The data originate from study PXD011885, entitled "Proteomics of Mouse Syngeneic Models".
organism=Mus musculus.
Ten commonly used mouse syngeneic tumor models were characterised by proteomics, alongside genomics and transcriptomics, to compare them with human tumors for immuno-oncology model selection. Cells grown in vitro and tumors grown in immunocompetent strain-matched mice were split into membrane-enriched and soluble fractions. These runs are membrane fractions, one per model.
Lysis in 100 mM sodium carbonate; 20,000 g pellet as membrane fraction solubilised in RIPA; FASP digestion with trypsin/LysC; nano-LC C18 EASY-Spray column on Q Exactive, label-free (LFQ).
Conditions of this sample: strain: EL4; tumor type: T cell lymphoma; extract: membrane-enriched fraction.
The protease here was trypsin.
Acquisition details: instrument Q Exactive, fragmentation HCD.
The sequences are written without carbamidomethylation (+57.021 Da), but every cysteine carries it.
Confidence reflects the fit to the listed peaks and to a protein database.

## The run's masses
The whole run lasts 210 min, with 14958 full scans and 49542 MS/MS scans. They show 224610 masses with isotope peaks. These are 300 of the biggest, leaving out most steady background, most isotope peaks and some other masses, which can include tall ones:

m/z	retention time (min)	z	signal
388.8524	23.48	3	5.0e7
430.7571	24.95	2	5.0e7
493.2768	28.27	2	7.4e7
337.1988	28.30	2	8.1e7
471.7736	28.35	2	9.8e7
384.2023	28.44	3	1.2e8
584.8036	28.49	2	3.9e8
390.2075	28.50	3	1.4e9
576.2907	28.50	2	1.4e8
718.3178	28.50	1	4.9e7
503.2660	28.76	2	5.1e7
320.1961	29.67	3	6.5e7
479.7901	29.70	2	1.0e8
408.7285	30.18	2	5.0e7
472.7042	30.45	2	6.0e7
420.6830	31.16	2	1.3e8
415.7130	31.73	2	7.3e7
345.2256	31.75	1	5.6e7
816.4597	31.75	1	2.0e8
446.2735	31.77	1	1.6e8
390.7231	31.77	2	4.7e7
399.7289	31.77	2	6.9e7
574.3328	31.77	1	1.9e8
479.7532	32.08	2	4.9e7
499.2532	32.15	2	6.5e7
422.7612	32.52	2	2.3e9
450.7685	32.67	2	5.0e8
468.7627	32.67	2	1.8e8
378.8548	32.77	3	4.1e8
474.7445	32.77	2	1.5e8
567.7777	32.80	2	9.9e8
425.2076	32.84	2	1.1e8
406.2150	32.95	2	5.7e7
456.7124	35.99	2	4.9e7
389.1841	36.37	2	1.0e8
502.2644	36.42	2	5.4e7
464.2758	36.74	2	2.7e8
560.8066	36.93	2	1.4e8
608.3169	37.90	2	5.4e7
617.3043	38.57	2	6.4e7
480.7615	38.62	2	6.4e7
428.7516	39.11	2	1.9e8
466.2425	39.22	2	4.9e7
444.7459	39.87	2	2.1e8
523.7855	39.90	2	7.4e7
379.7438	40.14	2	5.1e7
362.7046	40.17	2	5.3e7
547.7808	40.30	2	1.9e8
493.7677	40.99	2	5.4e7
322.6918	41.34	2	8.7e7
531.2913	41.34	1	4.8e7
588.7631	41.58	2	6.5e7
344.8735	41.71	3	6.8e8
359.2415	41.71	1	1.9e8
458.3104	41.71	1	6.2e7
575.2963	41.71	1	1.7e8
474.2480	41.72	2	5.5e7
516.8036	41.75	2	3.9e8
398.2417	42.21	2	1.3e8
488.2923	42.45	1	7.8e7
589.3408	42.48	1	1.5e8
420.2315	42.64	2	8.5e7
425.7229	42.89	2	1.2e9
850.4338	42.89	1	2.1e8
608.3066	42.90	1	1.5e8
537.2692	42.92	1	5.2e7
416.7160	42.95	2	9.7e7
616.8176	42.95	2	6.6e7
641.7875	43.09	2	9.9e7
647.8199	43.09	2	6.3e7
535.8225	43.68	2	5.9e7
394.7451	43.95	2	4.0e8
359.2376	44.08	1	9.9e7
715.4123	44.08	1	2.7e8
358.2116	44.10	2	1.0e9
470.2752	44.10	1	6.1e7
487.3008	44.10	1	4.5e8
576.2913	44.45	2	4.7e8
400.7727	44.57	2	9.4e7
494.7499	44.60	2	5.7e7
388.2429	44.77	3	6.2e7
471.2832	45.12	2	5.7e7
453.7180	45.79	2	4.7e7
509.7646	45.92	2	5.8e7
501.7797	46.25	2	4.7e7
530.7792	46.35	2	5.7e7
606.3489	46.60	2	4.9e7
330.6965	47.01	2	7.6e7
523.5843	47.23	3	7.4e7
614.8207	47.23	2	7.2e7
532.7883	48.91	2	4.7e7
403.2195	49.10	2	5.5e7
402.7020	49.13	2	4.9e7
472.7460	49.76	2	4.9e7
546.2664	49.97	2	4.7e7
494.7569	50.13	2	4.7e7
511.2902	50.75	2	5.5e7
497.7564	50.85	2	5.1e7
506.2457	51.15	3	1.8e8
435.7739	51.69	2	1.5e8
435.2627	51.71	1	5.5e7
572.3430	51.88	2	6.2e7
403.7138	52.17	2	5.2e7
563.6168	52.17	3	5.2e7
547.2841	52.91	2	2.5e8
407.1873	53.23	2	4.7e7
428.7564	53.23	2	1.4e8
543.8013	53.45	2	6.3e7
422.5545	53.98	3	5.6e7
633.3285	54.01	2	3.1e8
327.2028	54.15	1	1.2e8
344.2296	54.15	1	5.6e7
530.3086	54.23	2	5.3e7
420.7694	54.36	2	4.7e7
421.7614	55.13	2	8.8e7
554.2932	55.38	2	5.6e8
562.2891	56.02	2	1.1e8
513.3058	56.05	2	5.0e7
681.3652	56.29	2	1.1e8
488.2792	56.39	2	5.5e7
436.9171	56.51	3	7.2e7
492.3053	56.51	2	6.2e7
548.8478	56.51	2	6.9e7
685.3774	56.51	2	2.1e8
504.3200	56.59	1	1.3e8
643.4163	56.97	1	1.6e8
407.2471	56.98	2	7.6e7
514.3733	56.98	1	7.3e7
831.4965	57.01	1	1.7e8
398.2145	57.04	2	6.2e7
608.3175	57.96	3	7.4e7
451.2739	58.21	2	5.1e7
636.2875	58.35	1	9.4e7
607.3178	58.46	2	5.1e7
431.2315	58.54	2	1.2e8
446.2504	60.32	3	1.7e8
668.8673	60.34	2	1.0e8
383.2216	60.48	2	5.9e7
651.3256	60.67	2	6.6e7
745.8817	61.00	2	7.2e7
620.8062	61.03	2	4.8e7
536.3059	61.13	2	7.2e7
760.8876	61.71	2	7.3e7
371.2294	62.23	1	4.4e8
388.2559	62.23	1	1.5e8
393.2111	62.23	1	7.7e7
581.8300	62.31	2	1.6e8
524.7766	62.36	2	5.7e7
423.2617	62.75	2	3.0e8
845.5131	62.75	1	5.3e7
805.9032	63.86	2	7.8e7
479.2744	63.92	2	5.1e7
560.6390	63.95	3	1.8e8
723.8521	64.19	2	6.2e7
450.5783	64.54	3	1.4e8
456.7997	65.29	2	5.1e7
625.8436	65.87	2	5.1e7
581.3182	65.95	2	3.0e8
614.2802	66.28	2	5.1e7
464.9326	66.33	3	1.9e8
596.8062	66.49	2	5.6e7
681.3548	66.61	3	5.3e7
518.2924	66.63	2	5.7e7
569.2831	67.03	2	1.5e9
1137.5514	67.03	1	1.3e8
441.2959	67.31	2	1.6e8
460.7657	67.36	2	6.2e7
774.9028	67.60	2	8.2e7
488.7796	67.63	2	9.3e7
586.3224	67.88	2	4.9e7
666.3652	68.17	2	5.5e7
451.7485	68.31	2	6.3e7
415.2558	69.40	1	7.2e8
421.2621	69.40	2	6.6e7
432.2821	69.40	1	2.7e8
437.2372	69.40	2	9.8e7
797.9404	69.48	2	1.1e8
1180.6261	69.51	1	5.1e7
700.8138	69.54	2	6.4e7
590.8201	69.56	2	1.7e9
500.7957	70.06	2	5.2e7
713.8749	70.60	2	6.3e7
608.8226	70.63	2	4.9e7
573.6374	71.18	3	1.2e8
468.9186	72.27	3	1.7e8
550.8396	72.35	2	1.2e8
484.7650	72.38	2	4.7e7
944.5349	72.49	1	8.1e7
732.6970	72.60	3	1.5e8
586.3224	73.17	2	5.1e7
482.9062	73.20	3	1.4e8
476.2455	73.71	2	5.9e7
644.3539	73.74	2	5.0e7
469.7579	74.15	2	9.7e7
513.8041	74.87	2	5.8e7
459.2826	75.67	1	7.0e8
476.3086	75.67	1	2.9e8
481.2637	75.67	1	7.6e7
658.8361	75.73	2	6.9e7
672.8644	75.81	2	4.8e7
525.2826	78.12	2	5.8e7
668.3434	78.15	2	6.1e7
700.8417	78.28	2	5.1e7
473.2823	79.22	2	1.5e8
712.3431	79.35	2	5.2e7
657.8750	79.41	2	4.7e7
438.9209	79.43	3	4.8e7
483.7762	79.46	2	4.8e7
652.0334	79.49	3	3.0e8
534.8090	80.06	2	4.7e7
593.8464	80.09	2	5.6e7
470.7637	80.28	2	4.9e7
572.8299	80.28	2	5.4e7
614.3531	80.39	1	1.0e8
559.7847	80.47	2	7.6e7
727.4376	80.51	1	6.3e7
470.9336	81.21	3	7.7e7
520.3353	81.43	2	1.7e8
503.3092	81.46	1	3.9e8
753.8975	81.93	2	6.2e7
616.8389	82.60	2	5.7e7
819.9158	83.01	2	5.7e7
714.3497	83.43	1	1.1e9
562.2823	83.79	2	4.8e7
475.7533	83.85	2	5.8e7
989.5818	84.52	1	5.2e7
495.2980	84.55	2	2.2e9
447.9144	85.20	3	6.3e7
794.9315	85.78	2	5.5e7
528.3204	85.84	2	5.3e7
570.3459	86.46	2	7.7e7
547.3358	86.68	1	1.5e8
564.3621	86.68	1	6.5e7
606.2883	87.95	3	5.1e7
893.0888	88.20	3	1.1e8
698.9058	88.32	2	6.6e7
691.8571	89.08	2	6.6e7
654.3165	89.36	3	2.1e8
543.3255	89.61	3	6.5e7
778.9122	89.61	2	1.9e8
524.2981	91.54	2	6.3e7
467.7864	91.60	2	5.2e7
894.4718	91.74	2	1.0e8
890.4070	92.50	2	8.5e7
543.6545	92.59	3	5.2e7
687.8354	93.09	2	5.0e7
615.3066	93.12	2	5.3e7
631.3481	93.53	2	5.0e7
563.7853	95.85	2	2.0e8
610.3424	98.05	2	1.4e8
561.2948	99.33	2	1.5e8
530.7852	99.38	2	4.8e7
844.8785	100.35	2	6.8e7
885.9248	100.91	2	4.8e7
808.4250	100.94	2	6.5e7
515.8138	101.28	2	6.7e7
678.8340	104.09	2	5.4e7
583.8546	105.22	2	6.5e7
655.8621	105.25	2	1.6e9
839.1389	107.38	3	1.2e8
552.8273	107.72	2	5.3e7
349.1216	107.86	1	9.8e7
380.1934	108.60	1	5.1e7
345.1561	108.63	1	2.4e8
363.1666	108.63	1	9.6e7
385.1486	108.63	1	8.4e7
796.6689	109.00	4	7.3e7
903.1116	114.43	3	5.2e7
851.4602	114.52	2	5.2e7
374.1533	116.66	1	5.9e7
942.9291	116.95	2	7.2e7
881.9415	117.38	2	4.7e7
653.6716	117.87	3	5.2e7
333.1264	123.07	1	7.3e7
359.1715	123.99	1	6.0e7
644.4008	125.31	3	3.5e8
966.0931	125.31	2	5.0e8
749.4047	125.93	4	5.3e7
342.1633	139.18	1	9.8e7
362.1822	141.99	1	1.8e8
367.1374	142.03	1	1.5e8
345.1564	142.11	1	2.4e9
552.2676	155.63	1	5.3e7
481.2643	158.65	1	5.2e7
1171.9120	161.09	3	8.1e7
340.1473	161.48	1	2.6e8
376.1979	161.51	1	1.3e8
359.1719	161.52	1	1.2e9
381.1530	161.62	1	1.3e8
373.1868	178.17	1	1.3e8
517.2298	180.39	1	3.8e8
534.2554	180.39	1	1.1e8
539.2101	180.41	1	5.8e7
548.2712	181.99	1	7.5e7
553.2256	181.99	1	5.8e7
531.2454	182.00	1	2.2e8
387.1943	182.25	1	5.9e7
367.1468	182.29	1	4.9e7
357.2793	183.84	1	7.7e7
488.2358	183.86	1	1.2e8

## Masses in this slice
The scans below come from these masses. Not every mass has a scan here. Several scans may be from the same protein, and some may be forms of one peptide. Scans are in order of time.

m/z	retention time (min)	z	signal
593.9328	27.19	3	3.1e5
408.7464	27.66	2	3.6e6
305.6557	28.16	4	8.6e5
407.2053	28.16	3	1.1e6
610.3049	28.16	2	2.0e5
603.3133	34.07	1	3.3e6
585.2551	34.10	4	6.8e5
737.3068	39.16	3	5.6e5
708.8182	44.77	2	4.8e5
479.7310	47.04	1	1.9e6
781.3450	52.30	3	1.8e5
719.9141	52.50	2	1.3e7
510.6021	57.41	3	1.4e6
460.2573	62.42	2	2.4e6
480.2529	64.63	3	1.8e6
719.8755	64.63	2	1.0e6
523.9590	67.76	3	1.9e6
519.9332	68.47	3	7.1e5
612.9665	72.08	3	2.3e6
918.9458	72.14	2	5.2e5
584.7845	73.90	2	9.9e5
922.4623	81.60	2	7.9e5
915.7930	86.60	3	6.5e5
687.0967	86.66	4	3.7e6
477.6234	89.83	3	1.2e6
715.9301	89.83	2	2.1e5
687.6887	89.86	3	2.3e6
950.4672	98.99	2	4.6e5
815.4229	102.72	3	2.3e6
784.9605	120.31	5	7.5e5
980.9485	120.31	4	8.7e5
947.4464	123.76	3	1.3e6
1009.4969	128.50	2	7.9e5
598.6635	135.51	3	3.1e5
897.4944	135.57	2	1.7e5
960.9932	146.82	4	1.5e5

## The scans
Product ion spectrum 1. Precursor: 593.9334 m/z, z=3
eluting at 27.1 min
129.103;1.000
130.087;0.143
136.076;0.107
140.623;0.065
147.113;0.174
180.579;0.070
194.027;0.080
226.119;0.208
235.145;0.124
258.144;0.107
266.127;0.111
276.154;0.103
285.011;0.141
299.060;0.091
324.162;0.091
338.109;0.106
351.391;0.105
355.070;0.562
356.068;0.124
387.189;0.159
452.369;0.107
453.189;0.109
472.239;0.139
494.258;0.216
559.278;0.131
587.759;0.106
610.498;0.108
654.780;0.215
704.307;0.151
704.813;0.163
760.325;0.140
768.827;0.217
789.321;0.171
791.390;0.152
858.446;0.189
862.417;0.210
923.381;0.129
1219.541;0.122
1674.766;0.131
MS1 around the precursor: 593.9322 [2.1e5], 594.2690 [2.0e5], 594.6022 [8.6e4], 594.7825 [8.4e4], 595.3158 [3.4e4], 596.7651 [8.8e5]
Fragment ions:
147.113: y1 +K
276.154: y2 +E
791.390: y6
862.417: y7 +A
654.780: y11^2
704.307: y12^2 +V
768.827: y13^2 +E
472.239: b4
559.278: b5 +S
789.321: b7 +DD
129.103: y1-H2O
130.087: y1-NH3
258.144: y2-H2O
387.189: y3-H2O
760.325: y13-NH3^2
226.119: b2-H2O
704.813: y12^2+i
Proposed sequence: DKEVSDDEAEEKEEK
Posterior probability: 99%
Other possibilities: -

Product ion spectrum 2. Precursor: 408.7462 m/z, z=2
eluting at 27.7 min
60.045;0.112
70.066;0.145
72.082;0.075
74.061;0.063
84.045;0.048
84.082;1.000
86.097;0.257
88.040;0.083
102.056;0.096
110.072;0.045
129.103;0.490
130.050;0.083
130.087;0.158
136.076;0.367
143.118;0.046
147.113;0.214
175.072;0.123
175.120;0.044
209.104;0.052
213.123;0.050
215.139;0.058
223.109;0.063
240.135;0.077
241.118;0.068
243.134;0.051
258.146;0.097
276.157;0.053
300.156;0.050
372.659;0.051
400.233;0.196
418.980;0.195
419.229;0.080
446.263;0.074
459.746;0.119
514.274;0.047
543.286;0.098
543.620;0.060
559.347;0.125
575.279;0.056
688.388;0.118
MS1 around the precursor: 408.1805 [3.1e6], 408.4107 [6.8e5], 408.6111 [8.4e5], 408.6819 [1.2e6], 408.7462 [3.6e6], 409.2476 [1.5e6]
Fragment ions:
147.113: y1 +K
276.157: y2 +E
446.263: y4 +GL
559.347: y5 +L
688.388: y6 +E
258.146: b2 +KE
129.103: y1-H2O
130.087: y1-NH3
240.135: b2-H2O
241.118: b2-NH3
400.233: prec-NH3^2
300.156: int. ELG
84.045: imm. E-H2O
84.082: imm. K-NH3
86.097: imm. L/I
102.056: imm. E
Proposed sequence: KELGLEK
Posterior probability: 99%
Other possibilities: -

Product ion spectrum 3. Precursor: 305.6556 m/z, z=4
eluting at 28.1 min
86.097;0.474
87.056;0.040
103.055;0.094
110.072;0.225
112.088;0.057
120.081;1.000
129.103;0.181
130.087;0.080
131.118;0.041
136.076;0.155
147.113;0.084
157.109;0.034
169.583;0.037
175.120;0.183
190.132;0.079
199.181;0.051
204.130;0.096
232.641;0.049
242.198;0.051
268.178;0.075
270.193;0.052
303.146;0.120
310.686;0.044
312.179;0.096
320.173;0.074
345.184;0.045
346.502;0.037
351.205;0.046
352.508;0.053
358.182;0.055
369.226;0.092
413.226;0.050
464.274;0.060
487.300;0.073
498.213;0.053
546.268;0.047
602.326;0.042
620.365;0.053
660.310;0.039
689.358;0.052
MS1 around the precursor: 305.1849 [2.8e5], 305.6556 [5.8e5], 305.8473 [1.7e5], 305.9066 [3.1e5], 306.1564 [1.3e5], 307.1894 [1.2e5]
Fragment ions:
175.120: y1 +R
312.179: y2 +H
413.226: y3 +T
358.182: y8^3
157.109: y1-H2O
320.173: int. YR
546.268: int. YRPE
87.056: imm. N
110.072: imm. H
112.088: imm. R-NH3
120.081: imm. F
136.076: imm. Y
Proposed sequence: FYRPENTHR
Posterior probability: 99%
Other possibilities: -

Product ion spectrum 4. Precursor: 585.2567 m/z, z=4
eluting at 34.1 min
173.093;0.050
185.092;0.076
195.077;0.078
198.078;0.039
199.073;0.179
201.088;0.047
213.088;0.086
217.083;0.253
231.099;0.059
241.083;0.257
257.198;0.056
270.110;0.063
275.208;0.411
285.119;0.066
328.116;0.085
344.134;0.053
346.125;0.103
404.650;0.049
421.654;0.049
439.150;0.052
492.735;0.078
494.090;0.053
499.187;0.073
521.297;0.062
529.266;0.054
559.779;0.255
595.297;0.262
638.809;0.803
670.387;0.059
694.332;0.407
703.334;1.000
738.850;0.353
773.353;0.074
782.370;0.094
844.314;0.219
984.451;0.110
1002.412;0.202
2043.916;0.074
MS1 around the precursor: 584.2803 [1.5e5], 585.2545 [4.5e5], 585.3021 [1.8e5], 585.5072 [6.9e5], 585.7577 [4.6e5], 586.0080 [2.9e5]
Fragment ions:
275.208: y2 +KK
559.779: y9^2
595.297: y10^2 +A
638.809: y11^2 +S
703.334: y12^2 +E
738.850: y13^2 +A
782.370: y14^2 +S
346.125: b3 +EES
257.198: y2-H2O
694.332: y12-H2O^2
773.353: y14-H2O^2
241.083: b2-H2O
328.116: b3-H2O
231.099: a2
173.093: int. AE-CO
199.073: int. ES-H2O
201.088: int. AE
217.083: int. ES
Proposed sequence: EESEEGNSAESAAEERDQDKK
Posterior probability: 90%
Other possibilities: -

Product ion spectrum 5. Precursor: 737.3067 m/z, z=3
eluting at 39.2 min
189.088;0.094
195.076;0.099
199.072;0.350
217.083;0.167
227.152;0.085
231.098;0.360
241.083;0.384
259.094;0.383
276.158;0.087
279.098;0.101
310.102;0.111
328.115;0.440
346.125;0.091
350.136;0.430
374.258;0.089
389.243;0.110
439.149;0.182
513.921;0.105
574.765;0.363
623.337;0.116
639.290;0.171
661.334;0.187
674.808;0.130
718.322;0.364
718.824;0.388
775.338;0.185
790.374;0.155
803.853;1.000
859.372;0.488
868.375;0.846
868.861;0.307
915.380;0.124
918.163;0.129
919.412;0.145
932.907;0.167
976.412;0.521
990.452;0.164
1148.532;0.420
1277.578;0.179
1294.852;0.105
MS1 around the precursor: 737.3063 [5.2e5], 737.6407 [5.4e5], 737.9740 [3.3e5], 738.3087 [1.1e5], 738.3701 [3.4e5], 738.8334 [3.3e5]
Relative to scan 4, this peptide measures about 128.10 Da lighter. Shared peaks include that scan's b3. Shifted by that mass, divided by the ion's charge: that scan's y11^2 to 574.765 (y10^2 here), y12^2 to 639.290 (y11^2 here), y13^2 to 674.808 (y12^2 here), y14^2 to 718.322 (y13^2 here).
Fragment ions:
661.334: y5
790.374: y6 +E
919.412: y7 +E
990.452: y8 +A
1148.532: y10 +SA
574.765: y10^2
1277.578: y11 +E
639.290: y11^2
674.808: y12^2 +A
718.322: y13^2 +S
775.338: y14^2 +N
803.853: y15^2 +G
868.375: y16^2 +E
932.907: y17^2 +E
976.412: y18^2 +S
259.094: b2 +EE
346.125: b3 +S
859.372: y16-H2O^2
241.083: b2-H2O
328.115: b3-H2O
231.098: a2
189.088: int. ES-CO
199.072: int. ES-H2O
217.083: int. ES
718.824: y13^2+i
Proposed sequence: EESEEGNSAESAAEERDQDK
Posterior probability: 99%
Other possibilities: -

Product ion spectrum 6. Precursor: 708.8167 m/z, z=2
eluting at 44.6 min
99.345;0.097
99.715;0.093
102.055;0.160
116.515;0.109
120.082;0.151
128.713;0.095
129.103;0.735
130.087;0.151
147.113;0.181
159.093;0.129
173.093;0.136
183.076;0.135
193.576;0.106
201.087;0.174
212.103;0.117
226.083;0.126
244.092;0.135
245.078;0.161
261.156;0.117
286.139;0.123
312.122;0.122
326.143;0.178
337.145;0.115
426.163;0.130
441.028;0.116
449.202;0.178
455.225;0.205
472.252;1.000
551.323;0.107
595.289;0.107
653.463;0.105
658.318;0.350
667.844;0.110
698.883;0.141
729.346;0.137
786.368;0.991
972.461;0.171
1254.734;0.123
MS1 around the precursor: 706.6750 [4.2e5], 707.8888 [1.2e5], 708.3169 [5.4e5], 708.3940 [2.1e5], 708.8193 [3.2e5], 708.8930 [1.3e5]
Fragment ions:
147.113: y1 +K
261.156: y2 +N
472.252: y4 +PN
658.318: y6 +GE
729.346: y7 +A
786.368: y8 +G
972.461: y9 +W
201.087: b2 +EA
129.103: y1-H2O
130.087: y1-NH3
455.225: y4-NH3
183.076: b2-H2O
312.122: b3-H2O
426.163: b4-H2O
102.055: a1
173.093: a2
212.103: int. PN
226.083: int. EN-H2O
244.092: int. EN
159.093: imm. W
Proposed sequence: EAENWGAGEPNNK picked at isotope +1
Posterior probability: 99%
Other possibilities: -

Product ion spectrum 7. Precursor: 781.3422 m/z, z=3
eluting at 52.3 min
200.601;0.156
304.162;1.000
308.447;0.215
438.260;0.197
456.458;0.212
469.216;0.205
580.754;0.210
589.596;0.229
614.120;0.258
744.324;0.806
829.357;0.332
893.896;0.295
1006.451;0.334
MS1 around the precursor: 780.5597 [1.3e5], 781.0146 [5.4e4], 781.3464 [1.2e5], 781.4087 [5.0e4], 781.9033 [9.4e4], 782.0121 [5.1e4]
Fragment ions:
304.162: y2 +ER
580.754: y9^2
744.324: y12^2 +PET
829.357: y14^2 +VA
1006.451: y17^2 +PEQ
Proposed sequence: EAEPEQVAPETPEDRDEDER picked at isotope +1
Posterior probability: 85%
Other possibilities: another sequence or form (15%)

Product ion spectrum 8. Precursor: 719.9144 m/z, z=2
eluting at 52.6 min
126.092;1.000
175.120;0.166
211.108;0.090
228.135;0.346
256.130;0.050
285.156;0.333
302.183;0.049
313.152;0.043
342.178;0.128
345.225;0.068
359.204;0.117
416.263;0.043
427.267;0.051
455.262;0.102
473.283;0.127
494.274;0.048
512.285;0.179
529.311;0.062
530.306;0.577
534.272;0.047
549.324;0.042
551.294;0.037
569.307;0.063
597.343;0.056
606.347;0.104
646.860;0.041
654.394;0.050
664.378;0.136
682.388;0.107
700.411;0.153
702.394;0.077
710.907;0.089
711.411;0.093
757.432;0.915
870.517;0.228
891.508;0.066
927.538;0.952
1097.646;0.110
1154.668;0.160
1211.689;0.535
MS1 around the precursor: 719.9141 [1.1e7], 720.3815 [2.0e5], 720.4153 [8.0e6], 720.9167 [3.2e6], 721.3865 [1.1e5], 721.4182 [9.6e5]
Fragment ions:
175.120: y1 +R
416.263: y3 +QL
473.283: y4 +G
927.538: y8
1097.646: y10 +LG
549.324: y10^2
1154.668: y11 +G
1211.689: y12 +G
606.347: y12^2
228.135: b3 +LGG
285.156: b4 +G
342.178: b5 +G
455.262: b6 +L
512.285: b7 +G
597.343: y12-H2O^2
494.274: b7-H2O
427.267: a6
710.907: prec-H2O^2
711.411: prec-H2O^2+i
Proposed sequence: LGGGGLGKKE[Dehydrated]SGQLR
Posterior probability: 45%
Other possibilities: LGGGLGGKKE[Dehydrated]SGQLR (15%); LGGGLGGKKES[Dehydrated]GQLR (10%); another sequence or form (30%)

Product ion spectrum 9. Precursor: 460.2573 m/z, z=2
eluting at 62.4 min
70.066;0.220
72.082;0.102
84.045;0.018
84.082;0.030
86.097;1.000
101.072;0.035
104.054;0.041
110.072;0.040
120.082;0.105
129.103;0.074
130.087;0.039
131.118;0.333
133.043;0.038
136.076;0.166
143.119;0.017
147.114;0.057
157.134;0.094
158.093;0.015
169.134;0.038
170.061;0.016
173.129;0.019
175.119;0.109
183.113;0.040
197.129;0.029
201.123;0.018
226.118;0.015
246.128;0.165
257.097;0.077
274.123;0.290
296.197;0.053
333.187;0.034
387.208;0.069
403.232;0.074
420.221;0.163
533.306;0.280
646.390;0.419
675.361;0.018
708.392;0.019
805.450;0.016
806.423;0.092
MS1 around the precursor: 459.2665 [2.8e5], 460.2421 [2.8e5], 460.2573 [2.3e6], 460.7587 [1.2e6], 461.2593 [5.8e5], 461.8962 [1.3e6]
Fragment ions:
175.119: y1 +R
333.187: y3 +SA
420.221: y4 +S
533.306: y5 +L
646.390: y6 +L
806.423: y7 +C
274.123: b2 +LC
387.208: b3 +L
158.093: y1-NH3
246.128: a2
173.129: int. LS-CO
183.113: int. LS-H2O
201.123: int. LS
86.097: imm. L/I
133.043: imm. C(cam)
Proposed sequence: LCLLSSAR
Posterior probability: 99%
Other possibilities: -

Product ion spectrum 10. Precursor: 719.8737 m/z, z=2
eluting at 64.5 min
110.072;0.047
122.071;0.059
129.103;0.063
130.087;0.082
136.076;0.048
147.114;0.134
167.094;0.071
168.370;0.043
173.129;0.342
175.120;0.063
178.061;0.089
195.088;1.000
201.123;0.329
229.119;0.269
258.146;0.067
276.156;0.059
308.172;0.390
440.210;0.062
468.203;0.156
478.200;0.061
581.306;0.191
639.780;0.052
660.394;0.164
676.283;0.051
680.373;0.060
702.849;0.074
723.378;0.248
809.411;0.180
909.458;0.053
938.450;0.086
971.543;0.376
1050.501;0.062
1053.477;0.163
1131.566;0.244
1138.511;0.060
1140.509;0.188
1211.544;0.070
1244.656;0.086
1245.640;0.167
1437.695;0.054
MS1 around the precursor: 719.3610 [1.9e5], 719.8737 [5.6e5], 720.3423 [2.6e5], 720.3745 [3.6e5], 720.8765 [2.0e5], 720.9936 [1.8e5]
Fragment ions:
147.114: y1 +K
276.156: y2 +E
660.394: y6
971.543: y9 +PVD
1131.566: y10 +C
1244.656: y11 +L
195.088: b2 +GH
308.172: b3 +L
468.203: b4 +C
1050.501: b10
129.103: y1-H2O
130.087: y1-NH3
258.146: y2-H2O
167.094: a2
440.210: a4
110.072: imm. H
Proposed sequence: GHLCPVDTGLIEK
Posterior probability: 99%
Other possibilities: -

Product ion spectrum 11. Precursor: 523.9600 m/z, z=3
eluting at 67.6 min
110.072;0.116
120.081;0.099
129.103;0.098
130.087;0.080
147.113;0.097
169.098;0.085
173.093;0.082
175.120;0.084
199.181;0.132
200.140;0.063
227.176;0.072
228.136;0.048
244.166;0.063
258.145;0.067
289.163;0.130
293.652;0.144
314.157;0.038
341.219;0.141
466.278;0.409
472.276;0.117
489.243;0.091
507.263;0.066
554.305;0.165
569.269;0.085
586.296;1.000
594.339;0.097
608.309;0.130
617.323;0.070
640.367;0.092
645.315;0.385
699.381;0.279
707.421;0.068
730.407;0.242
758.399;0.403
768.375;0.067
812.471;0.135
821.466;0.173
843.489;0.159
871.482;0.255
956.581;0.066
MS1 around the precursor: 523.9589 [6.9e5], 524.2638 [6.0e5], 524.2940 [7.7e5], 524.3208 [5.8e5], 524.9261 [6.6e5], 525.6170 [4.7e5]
Fragment ions:
175.120: y1 +R
289.163: y2 +N
489.243: y4 +AE
586.296: y5 +P
293.652: y5^2
699.381: y6 +L
812.471: y7 +I
645.315: b6
758.399: b7 +I
871.482: b8 +I
569.269: y5-NH3
314.157: b6-H2O^2
617.323: a6
730.407: a7
843.489: a8
169.098: int. PA
199.181: int. II-CO
227.176: int. II
228.136: int. AGV
258.145: int. GVT
Proposed sequence: RAGVTCIILPAENR
Posterior probability: 99%
Other possibilities: -

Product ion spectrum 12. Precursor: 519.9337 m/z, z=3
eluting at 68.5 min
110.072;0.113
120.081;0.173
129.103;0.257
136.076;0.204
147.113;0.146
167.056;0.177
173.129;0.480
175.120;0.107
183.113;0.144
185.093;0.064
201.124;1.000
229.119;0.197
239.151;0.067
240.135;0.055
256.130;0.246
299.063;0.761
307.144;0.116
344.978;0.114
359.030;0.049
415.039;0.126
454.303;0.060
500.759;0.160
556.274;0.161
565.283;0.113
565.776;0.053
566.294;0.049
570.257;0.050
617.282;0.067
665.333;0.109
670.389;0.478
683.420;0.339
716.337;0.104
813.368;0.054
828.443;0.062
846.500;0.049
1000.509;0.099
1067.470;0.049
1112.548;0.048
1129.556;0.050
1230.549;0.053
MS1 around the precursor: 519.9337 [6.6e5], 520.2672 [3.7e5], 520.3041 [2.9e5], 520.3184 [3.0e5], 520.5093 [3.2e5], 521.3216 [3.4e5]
Fragment ions:
147.113: y1 +K
828.443: y7
1000.509: y9 +N[Deamidated]G
500.759: y9^2
1129.556: y10 +E
565.283: y10^2
665.333: y12^2 +SL
229.119: b2 +DL
129.103: y1-H2O
556.274: y10-H2O^2
813.368: b8-H2O
201.124: a2
110.072: imm. H
Proposed sequence: DLSLEN[Deamidated]GTHTLTQK
Posterior probability: 65%
Other possibilities: another sequence or form (35%)

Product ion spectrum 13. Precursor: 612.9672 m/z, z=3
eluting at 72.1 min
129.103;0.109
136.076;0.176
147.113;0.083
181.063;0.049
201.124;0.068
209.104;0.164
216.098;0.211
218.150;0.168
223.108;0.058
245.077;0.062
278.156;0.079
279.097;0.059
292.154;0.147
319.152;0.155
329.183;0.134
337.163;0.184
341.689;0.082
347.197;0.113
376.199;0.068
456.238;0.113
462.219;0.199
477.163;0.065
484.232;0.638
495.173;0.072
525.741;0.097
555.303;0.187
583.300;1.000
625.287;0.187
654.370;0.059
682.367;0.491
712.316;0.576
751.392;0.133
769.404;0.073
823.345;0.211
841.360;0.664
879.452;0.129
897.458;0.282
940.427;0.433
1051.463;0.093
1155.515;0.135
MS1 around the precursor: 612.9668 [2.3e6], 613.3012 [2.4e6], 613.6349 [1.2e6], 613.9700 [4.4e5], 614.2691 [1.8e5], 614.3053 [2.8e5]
Fragment ions:
147.113: y1 +K
218.150: y2 +A
347.197: y3 +E
462.219: y4 +D
625.287: y5 +Y
712.316: y6 +S
841.360: y7 +E
940.427: y8 +V
1155.515: y10 +SQ
209.104: b2 +HA
337.163: b3 +Q
484.232: b4 +F
583.300: b5 +V
292.154: b5^2
682.367: b6 +V
341.689: b6^2
769.404: b7 +S
897.458: b8 +Q
129.103: y1-H2O
201.124: y2-NH3
329.183: y3-H2O
823.345: y7-H2O
1051.463: y9-NH3
525.741: y9-H2O^2
319.152: b3-H2O
751.392: b7-H2O
376.199: b7-H2O^2
879.452: b8-H2O
456.238: a4
555.303: a5
654.370: a6
216.098: int. SQ
245.077: int. DE
279.097: int. YD
495.173: int. ESYD
136.076: imm. Y
Proposed sequence: HAQFVVSQVESYDEAK
Posterior probability: 99%
Other possibilities: -

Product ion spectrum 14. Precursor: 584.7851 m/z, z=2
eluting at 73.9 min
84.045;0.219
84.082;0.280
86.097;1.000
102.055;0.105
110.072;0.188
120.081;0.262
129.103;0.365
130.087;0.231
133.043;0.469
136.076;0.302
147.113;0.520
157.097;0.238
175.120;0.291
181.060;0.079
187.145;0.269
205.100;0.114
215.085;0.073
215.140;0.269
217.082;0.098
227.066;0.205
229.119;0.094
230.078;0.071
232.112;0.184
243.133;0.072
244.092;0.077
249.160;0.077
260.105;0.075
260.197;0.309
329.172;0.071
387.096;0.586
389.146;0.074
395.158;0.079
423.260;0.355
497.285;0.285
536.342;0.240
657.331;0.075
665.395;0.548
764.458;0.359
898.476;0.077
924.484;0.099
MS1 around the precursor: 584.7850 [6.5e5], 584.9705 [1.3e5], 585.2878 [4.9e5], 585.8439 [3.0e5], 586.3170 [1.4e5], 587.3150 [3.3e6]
Fragment ions:
147.113: y1 +K
260.197: y2 +I
423.260: y3 +Y
536.342: y4 +I
665.395: y5 +E
764.458: y6 +V
924.484: y7 +C
129.103: y1-H2O
130.087: y1-NH3
227.066: b2-H2O
387.096: b3-H2O
102.055: a1
217.082: a2
215.140: int. EI-CO
229.119: int. VE
232.112: int. CV-CO
243.133: int. EI
260.105: int. CV
389.146: int. CVE
84.045: imm. E-H2O
84.082: imm. K-NH3
86.097: imm. L/I
133.043: imm. C(cam)
136.076: imm. Y
Proposed sequence: EDCVEIYIK
Posterior probability: 99%
Other possibilities: -

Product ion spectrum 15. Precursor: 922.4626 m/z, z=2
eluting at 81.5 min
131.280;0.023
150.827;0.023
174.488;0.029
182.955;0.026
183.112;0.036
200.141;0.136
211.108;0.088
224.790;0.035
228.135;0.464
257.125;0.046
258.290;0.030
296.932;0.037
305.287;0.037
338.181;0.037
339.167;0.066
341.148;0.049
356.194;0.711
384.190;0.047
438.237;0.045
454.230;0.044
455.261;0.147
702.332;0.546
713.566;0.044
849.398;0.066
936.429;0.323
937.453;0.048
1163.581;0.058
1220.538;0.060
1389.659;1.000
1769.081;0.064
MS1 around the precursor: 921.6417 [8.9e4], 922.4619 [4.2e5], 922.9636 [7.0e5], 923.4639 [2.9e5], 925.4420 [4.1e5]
Fragment ions:
702.332: y6
849.398: y7 +F
936.429: y8 +S
1389.659: y12
228.135: b2 +VQ
356.194: b3 +Q
455.261: b4 +V
211.108: b2-NH3
338.181: b3-H2O
339.167: b3-NH3
438.237: b4-NH3
200.141: a2
257.125: int. QQ
341.148: int. PEN
454.230: int. QVPE
Proposed sequence: VQQVPENISFPAEEEK
Posterior probability: 90%
Other possibilities: -

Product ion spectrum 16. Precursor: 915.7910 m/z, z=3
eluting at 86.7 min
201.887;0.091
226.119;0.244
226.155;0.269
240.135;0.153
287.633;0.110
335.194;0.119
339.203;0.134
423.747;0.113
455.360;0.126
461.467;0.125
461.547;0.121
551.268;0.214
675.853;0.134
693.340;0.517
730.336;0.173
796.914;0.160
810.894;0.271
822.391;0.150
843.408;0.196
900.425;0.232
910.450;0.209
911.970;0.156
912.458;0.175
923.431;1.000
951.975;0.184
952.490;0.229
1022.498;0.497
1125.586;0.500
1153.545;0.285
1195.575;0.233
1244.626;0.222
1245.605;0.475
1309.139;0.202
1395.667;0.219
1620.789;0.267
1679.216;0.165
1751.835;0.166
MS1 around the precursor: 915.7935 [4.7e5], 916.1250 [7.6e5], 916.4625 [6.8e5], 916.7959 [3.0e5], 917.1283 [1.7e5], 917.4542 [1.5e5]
Fragment ions:
335.194: y3 +TSK
551.268: y5 +TD
693.340: y7 +AA
822.391: y8 +E
923.431: y9 +T
1022.498: y10 +V
1153.545: y11 +M
1395.667: y13 +LE
1620.789: y15 +PQ
810.894: y15^2
951.975: y18^2 +GPK
1244.626: y23^2
1309.139: y24^2 +E
730.336: b6
843.408: b7 +L
900.425: b8 +G
1125.586: b10 +PK
675.853: b12^2 +PQ
796.914: b14^2 +LE
911.970: b16^2 +MV
240.135: b2-H2O
339.203: b3-H2O
226.119: int. PQ
226.155: int. PK
Proposed sequence: KEVEDELGPKPQLEMVTEAATDTSK
Posterior probability: 99%
Other possibilities: -

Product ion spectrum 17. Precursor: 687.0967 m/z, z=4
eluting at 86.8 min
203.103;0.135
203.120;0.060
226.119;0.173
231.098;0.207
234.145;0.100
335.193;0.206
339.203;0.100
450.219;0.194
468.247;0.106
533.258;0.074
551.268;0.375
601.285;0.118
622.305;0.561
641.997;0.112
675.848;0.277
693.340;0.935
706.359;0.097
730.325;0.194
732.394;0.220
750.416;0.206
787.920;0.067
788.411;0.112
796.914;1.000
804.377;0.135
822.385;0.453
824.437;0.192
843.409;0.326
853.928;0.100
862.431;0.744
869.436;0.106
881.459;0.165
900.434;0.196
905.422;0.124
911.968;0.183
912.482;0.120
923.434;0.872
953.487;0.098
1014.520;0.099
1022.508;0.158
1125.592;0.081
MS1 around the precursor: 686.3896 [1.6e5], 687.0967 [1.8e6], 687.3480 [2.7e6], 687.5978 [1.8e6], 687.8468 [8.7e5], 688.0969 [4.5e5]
Same neutral mass as scan 16, in a different charge state and at about the same time. Recurring here: that scan's b14^2, b16^2, y3, y5, y7, y8, y9 and y10.
Fragment ions:
234.145: y2 +SK
335.193: y3 +T
450.219: y4 +D
551.268: y5 +T
622.305: y6 +A
693.340: y7 +A
822.385: y8 +E
923.434: y9 +T
1022.508: y10 +V
601.285: b5
730.325: b6 +E
843.409: b7 +L
900.434: b8 +G
1125.592: b10 +PK
675.848: b12^2 +PQ
732.394: b13^2 +L
796.914: b14^2 +E
862.431: b15^2 +M
911.968: b16^2 +V
641.997: b17^3 +T
533.258: y5-H2O
804.377: y8-H2O
905.422: y9-H2O
339.203: b3-H2O
468.247: b4-H2O
853.928: b15-NH3^2
953.487: b17-H2O^2
203.103: int. TE-CO
226.119: int. PQ
231.098: int. TE
Proposed sequence: KEVEDELGPKPQLEMVTEAATDTSK
Posterior probability: 99%
Other possibilities: -

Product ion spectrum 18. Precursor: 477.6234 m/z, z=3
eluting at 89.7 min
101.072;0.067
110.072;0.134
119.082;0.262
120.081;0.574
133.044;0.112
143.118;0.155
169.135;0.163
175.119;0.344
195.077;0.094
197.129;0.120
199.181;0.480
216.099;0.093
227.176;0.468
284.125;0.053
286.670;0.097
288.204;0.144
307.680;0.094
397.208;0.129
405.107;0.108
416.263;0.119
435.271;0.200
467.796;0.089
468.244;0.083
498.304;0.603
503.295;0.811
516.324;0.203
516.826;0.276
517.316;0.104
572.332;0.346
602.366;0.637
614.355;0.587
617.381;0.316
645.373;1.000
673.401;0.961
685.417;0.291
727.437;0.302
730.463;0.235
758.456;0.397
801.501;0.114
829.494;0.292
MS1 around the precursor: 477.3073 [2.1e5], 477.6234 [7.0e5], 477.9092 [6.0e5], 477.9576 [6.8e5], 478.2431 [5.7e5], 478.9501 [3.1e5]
Fragment ions:
175.119: y1 +R
288.204: y2 +L
416.263: y3 +Q
503.295: y4 +S
602.366: y5 +V
673.401: y6 +A
498.304: b4
645.373: b5 +F
758.456: b6 +I
829.494: b7 +A
572.332: b10^2 +VSQ
617.381: a5
730.463: a6
801.501: a7
216.099: int. SQ
101.072: imm. Q
120.081: imm. F
Proposed sequence: RVLEFIAVSQLR
Posterior probability: 99%
Other possibilities: -

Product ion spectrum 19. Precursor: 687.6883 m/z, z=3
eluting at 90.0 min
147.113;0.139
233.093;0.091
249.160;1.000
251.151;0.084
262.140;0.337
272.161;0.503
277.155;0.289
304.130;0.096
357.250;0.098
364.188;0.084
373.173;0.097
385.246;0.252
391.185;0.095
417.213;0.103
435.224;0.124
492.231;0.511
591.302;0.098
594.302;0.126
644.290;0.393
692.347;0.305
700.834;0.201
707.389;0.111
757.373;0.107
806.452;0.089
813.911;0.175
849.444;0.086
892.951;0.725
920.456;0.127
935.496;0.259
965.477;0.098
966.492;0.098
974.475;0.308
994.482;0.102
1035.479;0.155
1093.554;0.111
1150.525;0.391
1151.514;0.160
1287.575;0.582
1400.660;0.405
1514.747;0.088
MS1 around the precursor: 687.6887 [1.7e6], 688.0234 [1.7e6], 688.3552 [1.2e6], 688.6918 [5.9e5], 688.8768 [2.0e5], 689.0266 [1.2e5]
Fragment ions:
1400.660: y12
700.834: y12^2
757.373: y13^2 +L
813.911: y14^2 +L
892.951: y16^2 +GT
277.155: b2 +YL
435.224: b4 +GT
417.213: b4-H2O
249.160: a2
272.161: int. LGT
385.246: int. LGTL
Proposed sequence: YLGTLLRHCVMVEAAGDR
Posterior probability: 60%
Other possibilities: another sequence or form (40%)

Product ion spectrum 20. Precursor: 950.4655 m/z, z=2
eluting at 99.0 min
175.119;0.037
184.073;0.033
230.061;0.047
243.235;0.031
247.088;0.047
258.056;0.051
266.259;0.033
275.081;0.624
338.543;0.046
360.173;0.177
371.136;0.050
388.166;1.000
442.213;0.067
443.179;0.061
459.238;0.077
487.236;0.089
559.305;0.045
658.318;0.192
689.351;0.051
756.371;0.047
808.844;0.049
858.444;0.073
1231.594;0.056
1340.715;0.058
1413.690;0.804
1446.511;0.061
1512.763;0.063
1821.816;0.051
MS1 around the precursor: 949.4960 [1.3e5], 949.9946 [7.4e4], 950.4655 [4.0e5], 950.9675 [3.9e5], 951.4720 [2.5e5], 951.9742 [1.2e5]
Fragment ions:
658.318: y5
858.444: y7 +TV
1413.690: y12
1512.763: y13 +V
275.081: b2 +CN
388.166: b3 +L
487.236: b4 +V
258.056: b2-NH3
371.136: b3-NH3
247.088: a2
360.173: a3
459.238: a4
443.179: int. PTDE
Proposed sequence: CNLVPTDEITVYYNAK
Posterior probability: 90%
Other possibilities: -

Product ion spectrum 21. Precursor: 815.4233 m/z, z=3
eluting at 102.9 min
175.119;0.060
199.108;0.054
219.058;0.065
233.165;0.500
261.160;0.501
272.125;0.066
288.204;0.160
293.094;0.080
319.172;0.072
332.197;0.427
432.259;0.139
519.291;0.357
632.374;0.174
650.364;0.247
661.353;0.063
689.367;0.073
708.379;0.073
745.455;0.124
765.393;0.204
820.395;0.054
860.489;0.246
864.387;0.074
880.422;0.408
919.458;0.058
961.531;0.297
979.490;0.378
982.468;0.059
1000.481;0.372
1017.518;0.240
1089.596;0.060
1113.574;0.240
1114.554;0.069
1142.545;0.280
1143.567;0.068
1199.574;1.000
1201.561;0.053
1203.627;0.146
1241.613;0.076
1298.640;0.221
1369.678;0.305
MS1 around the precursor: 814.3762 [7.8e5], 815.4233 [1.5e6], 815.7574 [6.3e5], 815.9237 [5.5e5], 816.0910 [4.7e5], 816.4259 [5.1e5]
Fragment ions:
175.119: y1 +R
319.172: y3 +SG
432.259: y4 +L
519.291: y5 +S
632.374: y6 +L
745.455: y7 +L
860.489: y8 +D
961.531: y9 +T
1089.596: y10 +Q
1203.627: y11 +N
1000.481: b9
1113.574: b10 +I
1241.613: b11 +Q
982.468: b9-H2O
Proposed sequence: LSVFHGETEIQNQTDLLSLSGR
Posterior probability: 99%
Other possibilities: -

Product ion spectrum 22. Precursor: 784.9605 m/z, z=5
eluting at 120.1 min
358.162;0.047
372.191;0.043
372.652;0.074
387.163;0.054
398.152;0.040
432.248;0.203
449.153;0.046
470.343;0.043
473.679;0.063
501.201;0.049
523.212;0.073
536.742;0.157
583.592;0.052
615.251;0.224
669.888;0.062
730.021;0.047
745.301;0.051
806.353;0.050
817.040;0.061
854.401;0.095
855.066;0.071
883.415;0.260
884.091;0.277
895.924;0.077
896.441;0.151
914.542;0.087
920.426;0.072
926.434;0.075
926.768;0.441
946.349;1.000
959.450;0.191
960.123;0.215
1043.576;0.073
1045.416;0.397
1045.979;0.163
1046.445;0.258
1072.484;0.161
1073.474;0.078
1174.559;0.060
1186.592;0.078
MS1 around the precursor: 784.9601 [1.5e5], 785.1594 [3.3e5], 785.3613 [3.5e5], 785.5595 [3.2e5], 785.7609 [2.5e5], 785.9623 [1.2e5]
Fragment ions:
432.248: y4
1072.484: y9
536.742: y9^2
358.162: y9^3
895.924: y16^2
1045.979: y18^2 +YH
854.401: y22^3
883.415: y23^3 +S
926.434: y24^3 +E
959.450: y25^3 +V
387.163: b3 +RDD
501.201: b4 +N
615.251: b5 +N
372.652: b6^2 +E
946.349: b8 +SD
473.679: b8^2
1045.416: b9 +V
523.212: b9^2
398.152: int. HEM
Proposed sequence: RDDNNESDVVESLDEIYHTGTFAQIHEMQDLGDK
Posterior probability: 90%
Other possibilities: -

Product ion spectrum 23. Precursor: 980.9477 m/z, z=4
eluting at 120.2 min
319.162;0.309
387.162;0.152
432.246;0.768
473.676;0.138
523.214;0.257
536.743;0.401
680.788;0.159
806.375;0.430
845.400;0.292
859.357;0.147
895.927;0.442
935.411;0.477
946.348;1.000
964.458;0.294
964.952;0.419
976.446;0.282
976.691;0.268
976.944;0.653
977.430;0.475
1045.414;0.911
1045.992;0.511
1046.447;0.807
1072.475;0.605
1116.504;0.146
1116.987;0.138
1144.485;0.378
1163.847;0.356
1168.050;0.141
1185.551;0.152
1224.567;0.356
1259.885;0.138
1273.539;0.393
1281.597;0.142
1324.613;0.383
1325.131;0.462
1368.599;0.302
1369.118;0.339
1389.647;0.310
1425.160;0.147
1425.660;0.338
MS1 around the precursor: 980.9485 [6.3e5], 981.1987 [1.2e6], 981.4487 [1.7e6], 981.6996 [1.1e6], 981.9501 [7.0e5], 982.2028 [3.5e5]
The same neutral mass as scan 22, at another charge and at about the same time. Recurring here: that scan's b8^2, b9, b9^2, y4, y9, y9^2, y16^2 and y18^2.
Fragment ions:
319.162: y3 +GDK
432.246: y4 +L
806.375: y7 +MQD
935.411: y8 +E
1072.475: y9 +H
536.743: y9^2
1185.551: y10 +I
845.400: y15^2
895.927: y16^2 +T
964.458: y17^2 +H
1045.992: y18^2 +Y
1224.567: y21^2 +DEI
1324.613: y23^2 +SL
387.162: b3 +RDD
946.348: b8
473.676: b8^2
1045.414: b9 +V
523.214: b9^2
1144.485: b10 +V
1273.539: b11 +E
680.788: b12^2 +S
859.357: b15^2 +LDE
1116.504: b19^2
1368.599: b24^2
1425.160: b25^2 +I
1163.847: b30^3
976.446: prec-H2O^4
976.691: prec-NH3^4
964.952: y17^2+i
976.944: prec-NH3^4+i
1425.660: b25^2+i
Proposed sequence: RDDNNESDVVESLDEIYHTGTFAQIHEMQDLGDK
Posterior probability: 99%
Other possibilities: -

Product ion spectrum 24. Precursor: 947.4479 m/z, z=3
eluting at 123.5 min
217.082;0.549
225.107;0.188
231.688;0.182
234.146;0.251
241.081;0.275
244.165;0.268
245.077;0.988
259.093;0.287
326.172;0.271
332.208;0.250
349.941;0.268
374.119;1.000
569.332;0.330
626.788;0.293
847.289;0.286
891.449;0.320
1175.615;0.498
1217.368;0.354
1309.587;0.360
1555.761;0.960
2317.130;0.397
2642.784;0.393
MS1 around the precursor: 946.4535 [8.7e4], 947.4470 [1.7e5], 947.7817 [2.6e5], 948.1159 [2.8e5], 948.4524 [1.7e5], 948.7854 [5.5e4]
Fragment ions:
234.146: y2 +SK
1175.615: y10
891.449: y15^2
245.077: b2 +DE
374.119: b3 +E
847.289: b7
217.082: a2
241.081: int. EE-H2O
259.093: int. EE
Proposed sequence: DEEEDQTLVNLDTYTSDLHFQISK
Posterior probability: 90%
Other possibilities: -

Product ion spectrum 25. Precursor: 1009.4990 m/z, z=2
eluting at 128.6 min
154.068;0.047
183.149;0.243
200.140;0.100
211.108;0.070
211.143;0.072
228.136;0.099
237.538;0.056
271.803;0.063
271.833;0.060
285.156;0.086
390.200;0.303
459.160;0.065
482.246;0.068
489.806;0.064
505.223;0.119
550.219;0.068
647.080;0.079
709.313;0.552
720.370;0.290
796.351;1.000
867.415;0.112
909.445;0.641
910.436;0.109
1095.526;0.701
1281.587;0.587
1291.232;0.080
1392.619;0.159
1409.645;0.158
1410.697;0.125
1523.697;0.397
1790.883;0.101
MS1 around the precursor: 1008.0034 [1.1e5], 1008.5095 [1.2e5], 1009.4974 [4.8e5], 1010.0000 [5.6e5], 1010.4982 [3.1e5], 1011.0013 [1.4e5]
Fragment ions:
390.200: y4
505.223: y5 +D
709.313: y7 +GF
796.351: y8 +S
909.445: y9 +L
1095.526: y10 +W
1281.587: y11 +W
1409.645: y12 +Q
1523.697: y13 +N
867.415: y15^2 +PI
1790.883: y16 +G
228.136: b2 +NL
285.156: b3 +G
1392.619: y12-NH3
211.108: b2-NH3
720.370: b7-NH3
200.140: a2
183.149: int. PI-CO
211.143: int. PI
Proposed sequence: NLGPINQWWLSGFDGGEK
Posterior probability: 99%
Other possibilities: -

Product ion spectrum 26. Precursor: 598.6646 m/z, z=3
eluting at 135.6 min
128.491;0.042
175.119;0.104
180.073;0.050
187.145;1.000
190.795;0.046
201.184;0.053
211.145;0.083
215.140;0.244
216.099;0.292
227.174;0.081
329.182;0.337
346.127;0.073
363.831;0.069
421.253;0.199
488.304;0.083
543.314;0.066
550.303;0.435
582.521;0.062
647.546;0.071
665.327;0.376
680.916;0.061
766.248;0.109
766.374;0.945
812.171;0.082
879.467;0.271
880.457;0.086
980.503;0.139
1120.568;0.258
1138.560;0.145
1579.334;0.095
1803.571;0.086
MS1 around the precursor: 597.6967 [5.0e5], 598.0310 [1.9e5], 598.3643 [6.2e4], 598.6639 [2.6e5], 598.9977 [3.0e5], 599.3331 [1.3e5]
Fragment ions:
175.119: y1 +R
421.253: y3 +VF
550.303: y4 +E
665.327: y5 +D
766.374: y6 +T
879.467: y7 +L
980.503: y8 +T
1138.560: y10 +SA
215.140: b2 +TI
543.314: b5 +SQL
1120.568: y10-H2O
187.145: a2
216.099: int. SQ
227.174: int. LL
329.182: int. ISQ
346.127: int. TDE
Proposed sequence: TISQLLSATLTDEVFR
Posterior probability: 99%
Other possibilities: -

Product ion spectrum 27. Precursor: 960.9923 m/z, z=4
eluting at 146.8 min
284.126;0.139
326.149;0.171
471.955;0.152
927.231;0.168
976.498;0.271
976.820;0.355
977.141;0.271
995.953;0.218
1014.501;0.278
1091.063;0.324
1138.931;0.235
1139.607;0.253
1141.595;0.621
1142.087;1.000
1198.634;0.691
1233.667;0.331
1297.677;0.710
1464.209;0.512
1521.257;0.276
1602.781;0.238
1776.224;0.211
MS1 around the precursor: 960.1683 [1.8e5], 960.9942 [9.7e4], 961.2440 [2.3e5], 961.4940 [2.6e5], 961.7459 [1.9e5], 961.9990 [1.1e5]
Fragment ions:
1091.063: y19^2
1141.595: y20^2 +T
1233.667: y22^2 +AL
1297.677: y24^2 +GA
1464.209: y27^2 +SDM
976.498: y27^3
1142.087: y20^2+i
Proposed sequence: VVDNPIYLSDMGAALTGAESHELQDVLEETNILKR
Posterior probability: 60%
Other possibilities: another sequence or form (40%)

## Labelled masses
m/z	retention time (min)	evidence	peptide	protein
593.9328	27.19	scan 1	DKEVSDDEAEEKEEK	Hsp90aa1
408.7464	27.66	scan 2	KELGLEK	Lonp1 (or a close relative)
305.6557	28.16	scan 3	FYRPENTHR	Dnmt1
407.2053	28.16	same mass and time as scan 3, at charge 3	FYRPENTHR	Dnmt1
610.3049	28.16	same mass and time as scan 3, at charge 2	FYRPENTHR	Dnmt1
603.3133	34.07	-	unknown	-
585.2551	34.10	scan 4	EESEEGNSAESAAEERDQDKK	Dnmt1
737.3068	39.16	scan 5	EESEEGNSAESAAEERDQDK	Dnmt1
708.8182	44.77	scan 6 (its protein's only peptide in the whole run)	EAENWGAGEPNNK picked at isotope +1	Sell (rests on one peptide)
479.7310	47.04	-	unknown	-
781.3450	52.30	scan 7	EAEPEQVAPETPEDRDEDER picked at isotope +1	Dnmt1
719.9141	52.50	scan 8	LGGGGLGKKE[Dehydrated]SGQLR (only a guess)	-
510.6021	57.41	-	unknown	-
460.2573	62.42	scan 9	LCLLSSAR	Dnmt1
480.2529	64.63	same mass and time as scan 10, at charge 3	GHLCPVDTGLIEK	Dnmt1
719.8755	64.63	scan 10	GHLCPVDTGLIEK	Dnmt1
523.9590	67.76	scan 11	RAGVTCIILPAENR	Lonp1
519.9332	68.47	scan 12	DLSLEN[Deamidated]GTHTLTQK (uncertain)	Dnmt1, if the peptide is right
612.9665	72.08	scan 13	HAQFVVSQVESYDEAK	Dnmt1
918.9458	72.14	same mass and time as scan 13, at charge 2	HAQFVVSQVESYDEAK	Dnmt1
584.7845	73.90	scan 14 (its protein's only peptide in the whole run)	EDCVEIYIK	Sell (rests on one peptide)
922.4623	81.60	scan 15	VQQVPENISFPAEEEK	Iars1
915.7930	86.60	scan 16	KEVEDELGPKPQLEMVTEAATDTSK	Lonp1
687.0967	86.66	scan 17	KEVEDELGPKPQLEMVTEAATDTSK	Lonp1
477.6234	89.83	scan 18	RVLEFIAVSQLR	Lonp1
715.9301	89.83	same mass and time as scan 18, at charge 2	RVLEFIAVSQLR	Lonp1
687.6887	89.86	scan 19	YLGTLLRHCVMVEAAGDR (uncertain)	Ric8a, if the peptide is right
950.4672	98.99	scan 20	CNLVPTDEITVYYNAK	Iars1
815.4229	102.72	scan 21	LSVFHGETEIQNQTDLLSLSGR	Iars1
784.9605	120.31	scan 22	RDDNNESDVVESLDEIYHTGTFAQIHEMQDLGDK	Lonp1
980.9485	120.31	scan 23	RDDNNESDVVESLDEIYHTGTFAQIHEMQDLGDK	Lonp1
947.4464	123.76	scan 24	DEEEDQTLVNLDTYTSDLHFQISK	Hnrnpul2
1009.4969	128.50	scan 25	NLGPINQWWLSGFDGGEK	Dnmt1
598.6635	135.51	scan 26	TISQLLSATLTDEVFR	Rpa2
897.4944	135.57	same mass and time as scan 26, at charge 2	TISQLLSATLTDEVFR	Rpa2
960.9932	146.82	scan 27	VVDNPIYLSDMGAALTGAESHELQDVLEETNILKR (uncertain)	Lonp1, if the peptide is right

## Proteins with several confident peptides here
- Scans 2, 11, 16, 17, 18, 22 and 23: 5 peptides of Lon protease homolog, mitochondrial (Lonp1, Q8CGK3). These scans cover residues 158-191, 233-257, 394-400, 489-500 and 893-906 of its 949 residues. 1 of the peptides could also come from a close relative. Scan 27 may belong here too.
- Scans 3, 4, 5, 7, 9, 10, 13 and 25: 8 peptides of DNA (cytosine-5)-methyltransferase 1 (Dnmt1, P13864). These scans cover residues 180-200, 298-317, 423-435, 463-480, 559-574, 1024-1032 and 1596-1603 of its 1620 residues. Scan 12 may belong here too.
- Scans 6 and 14: 2 peptides of L-selectin (Sell, P18337). These scans cover residues 110-122 and 126-134 of its 372 residues.
- Scans 15, 20 and 21: 3 peptides of Isoleucine--tRNA ligase, cytoplasmic (Iars1, Q8BU30). These scans cover residues 2-17, 1001-1016 and 1129-1150 of its 1262 residues.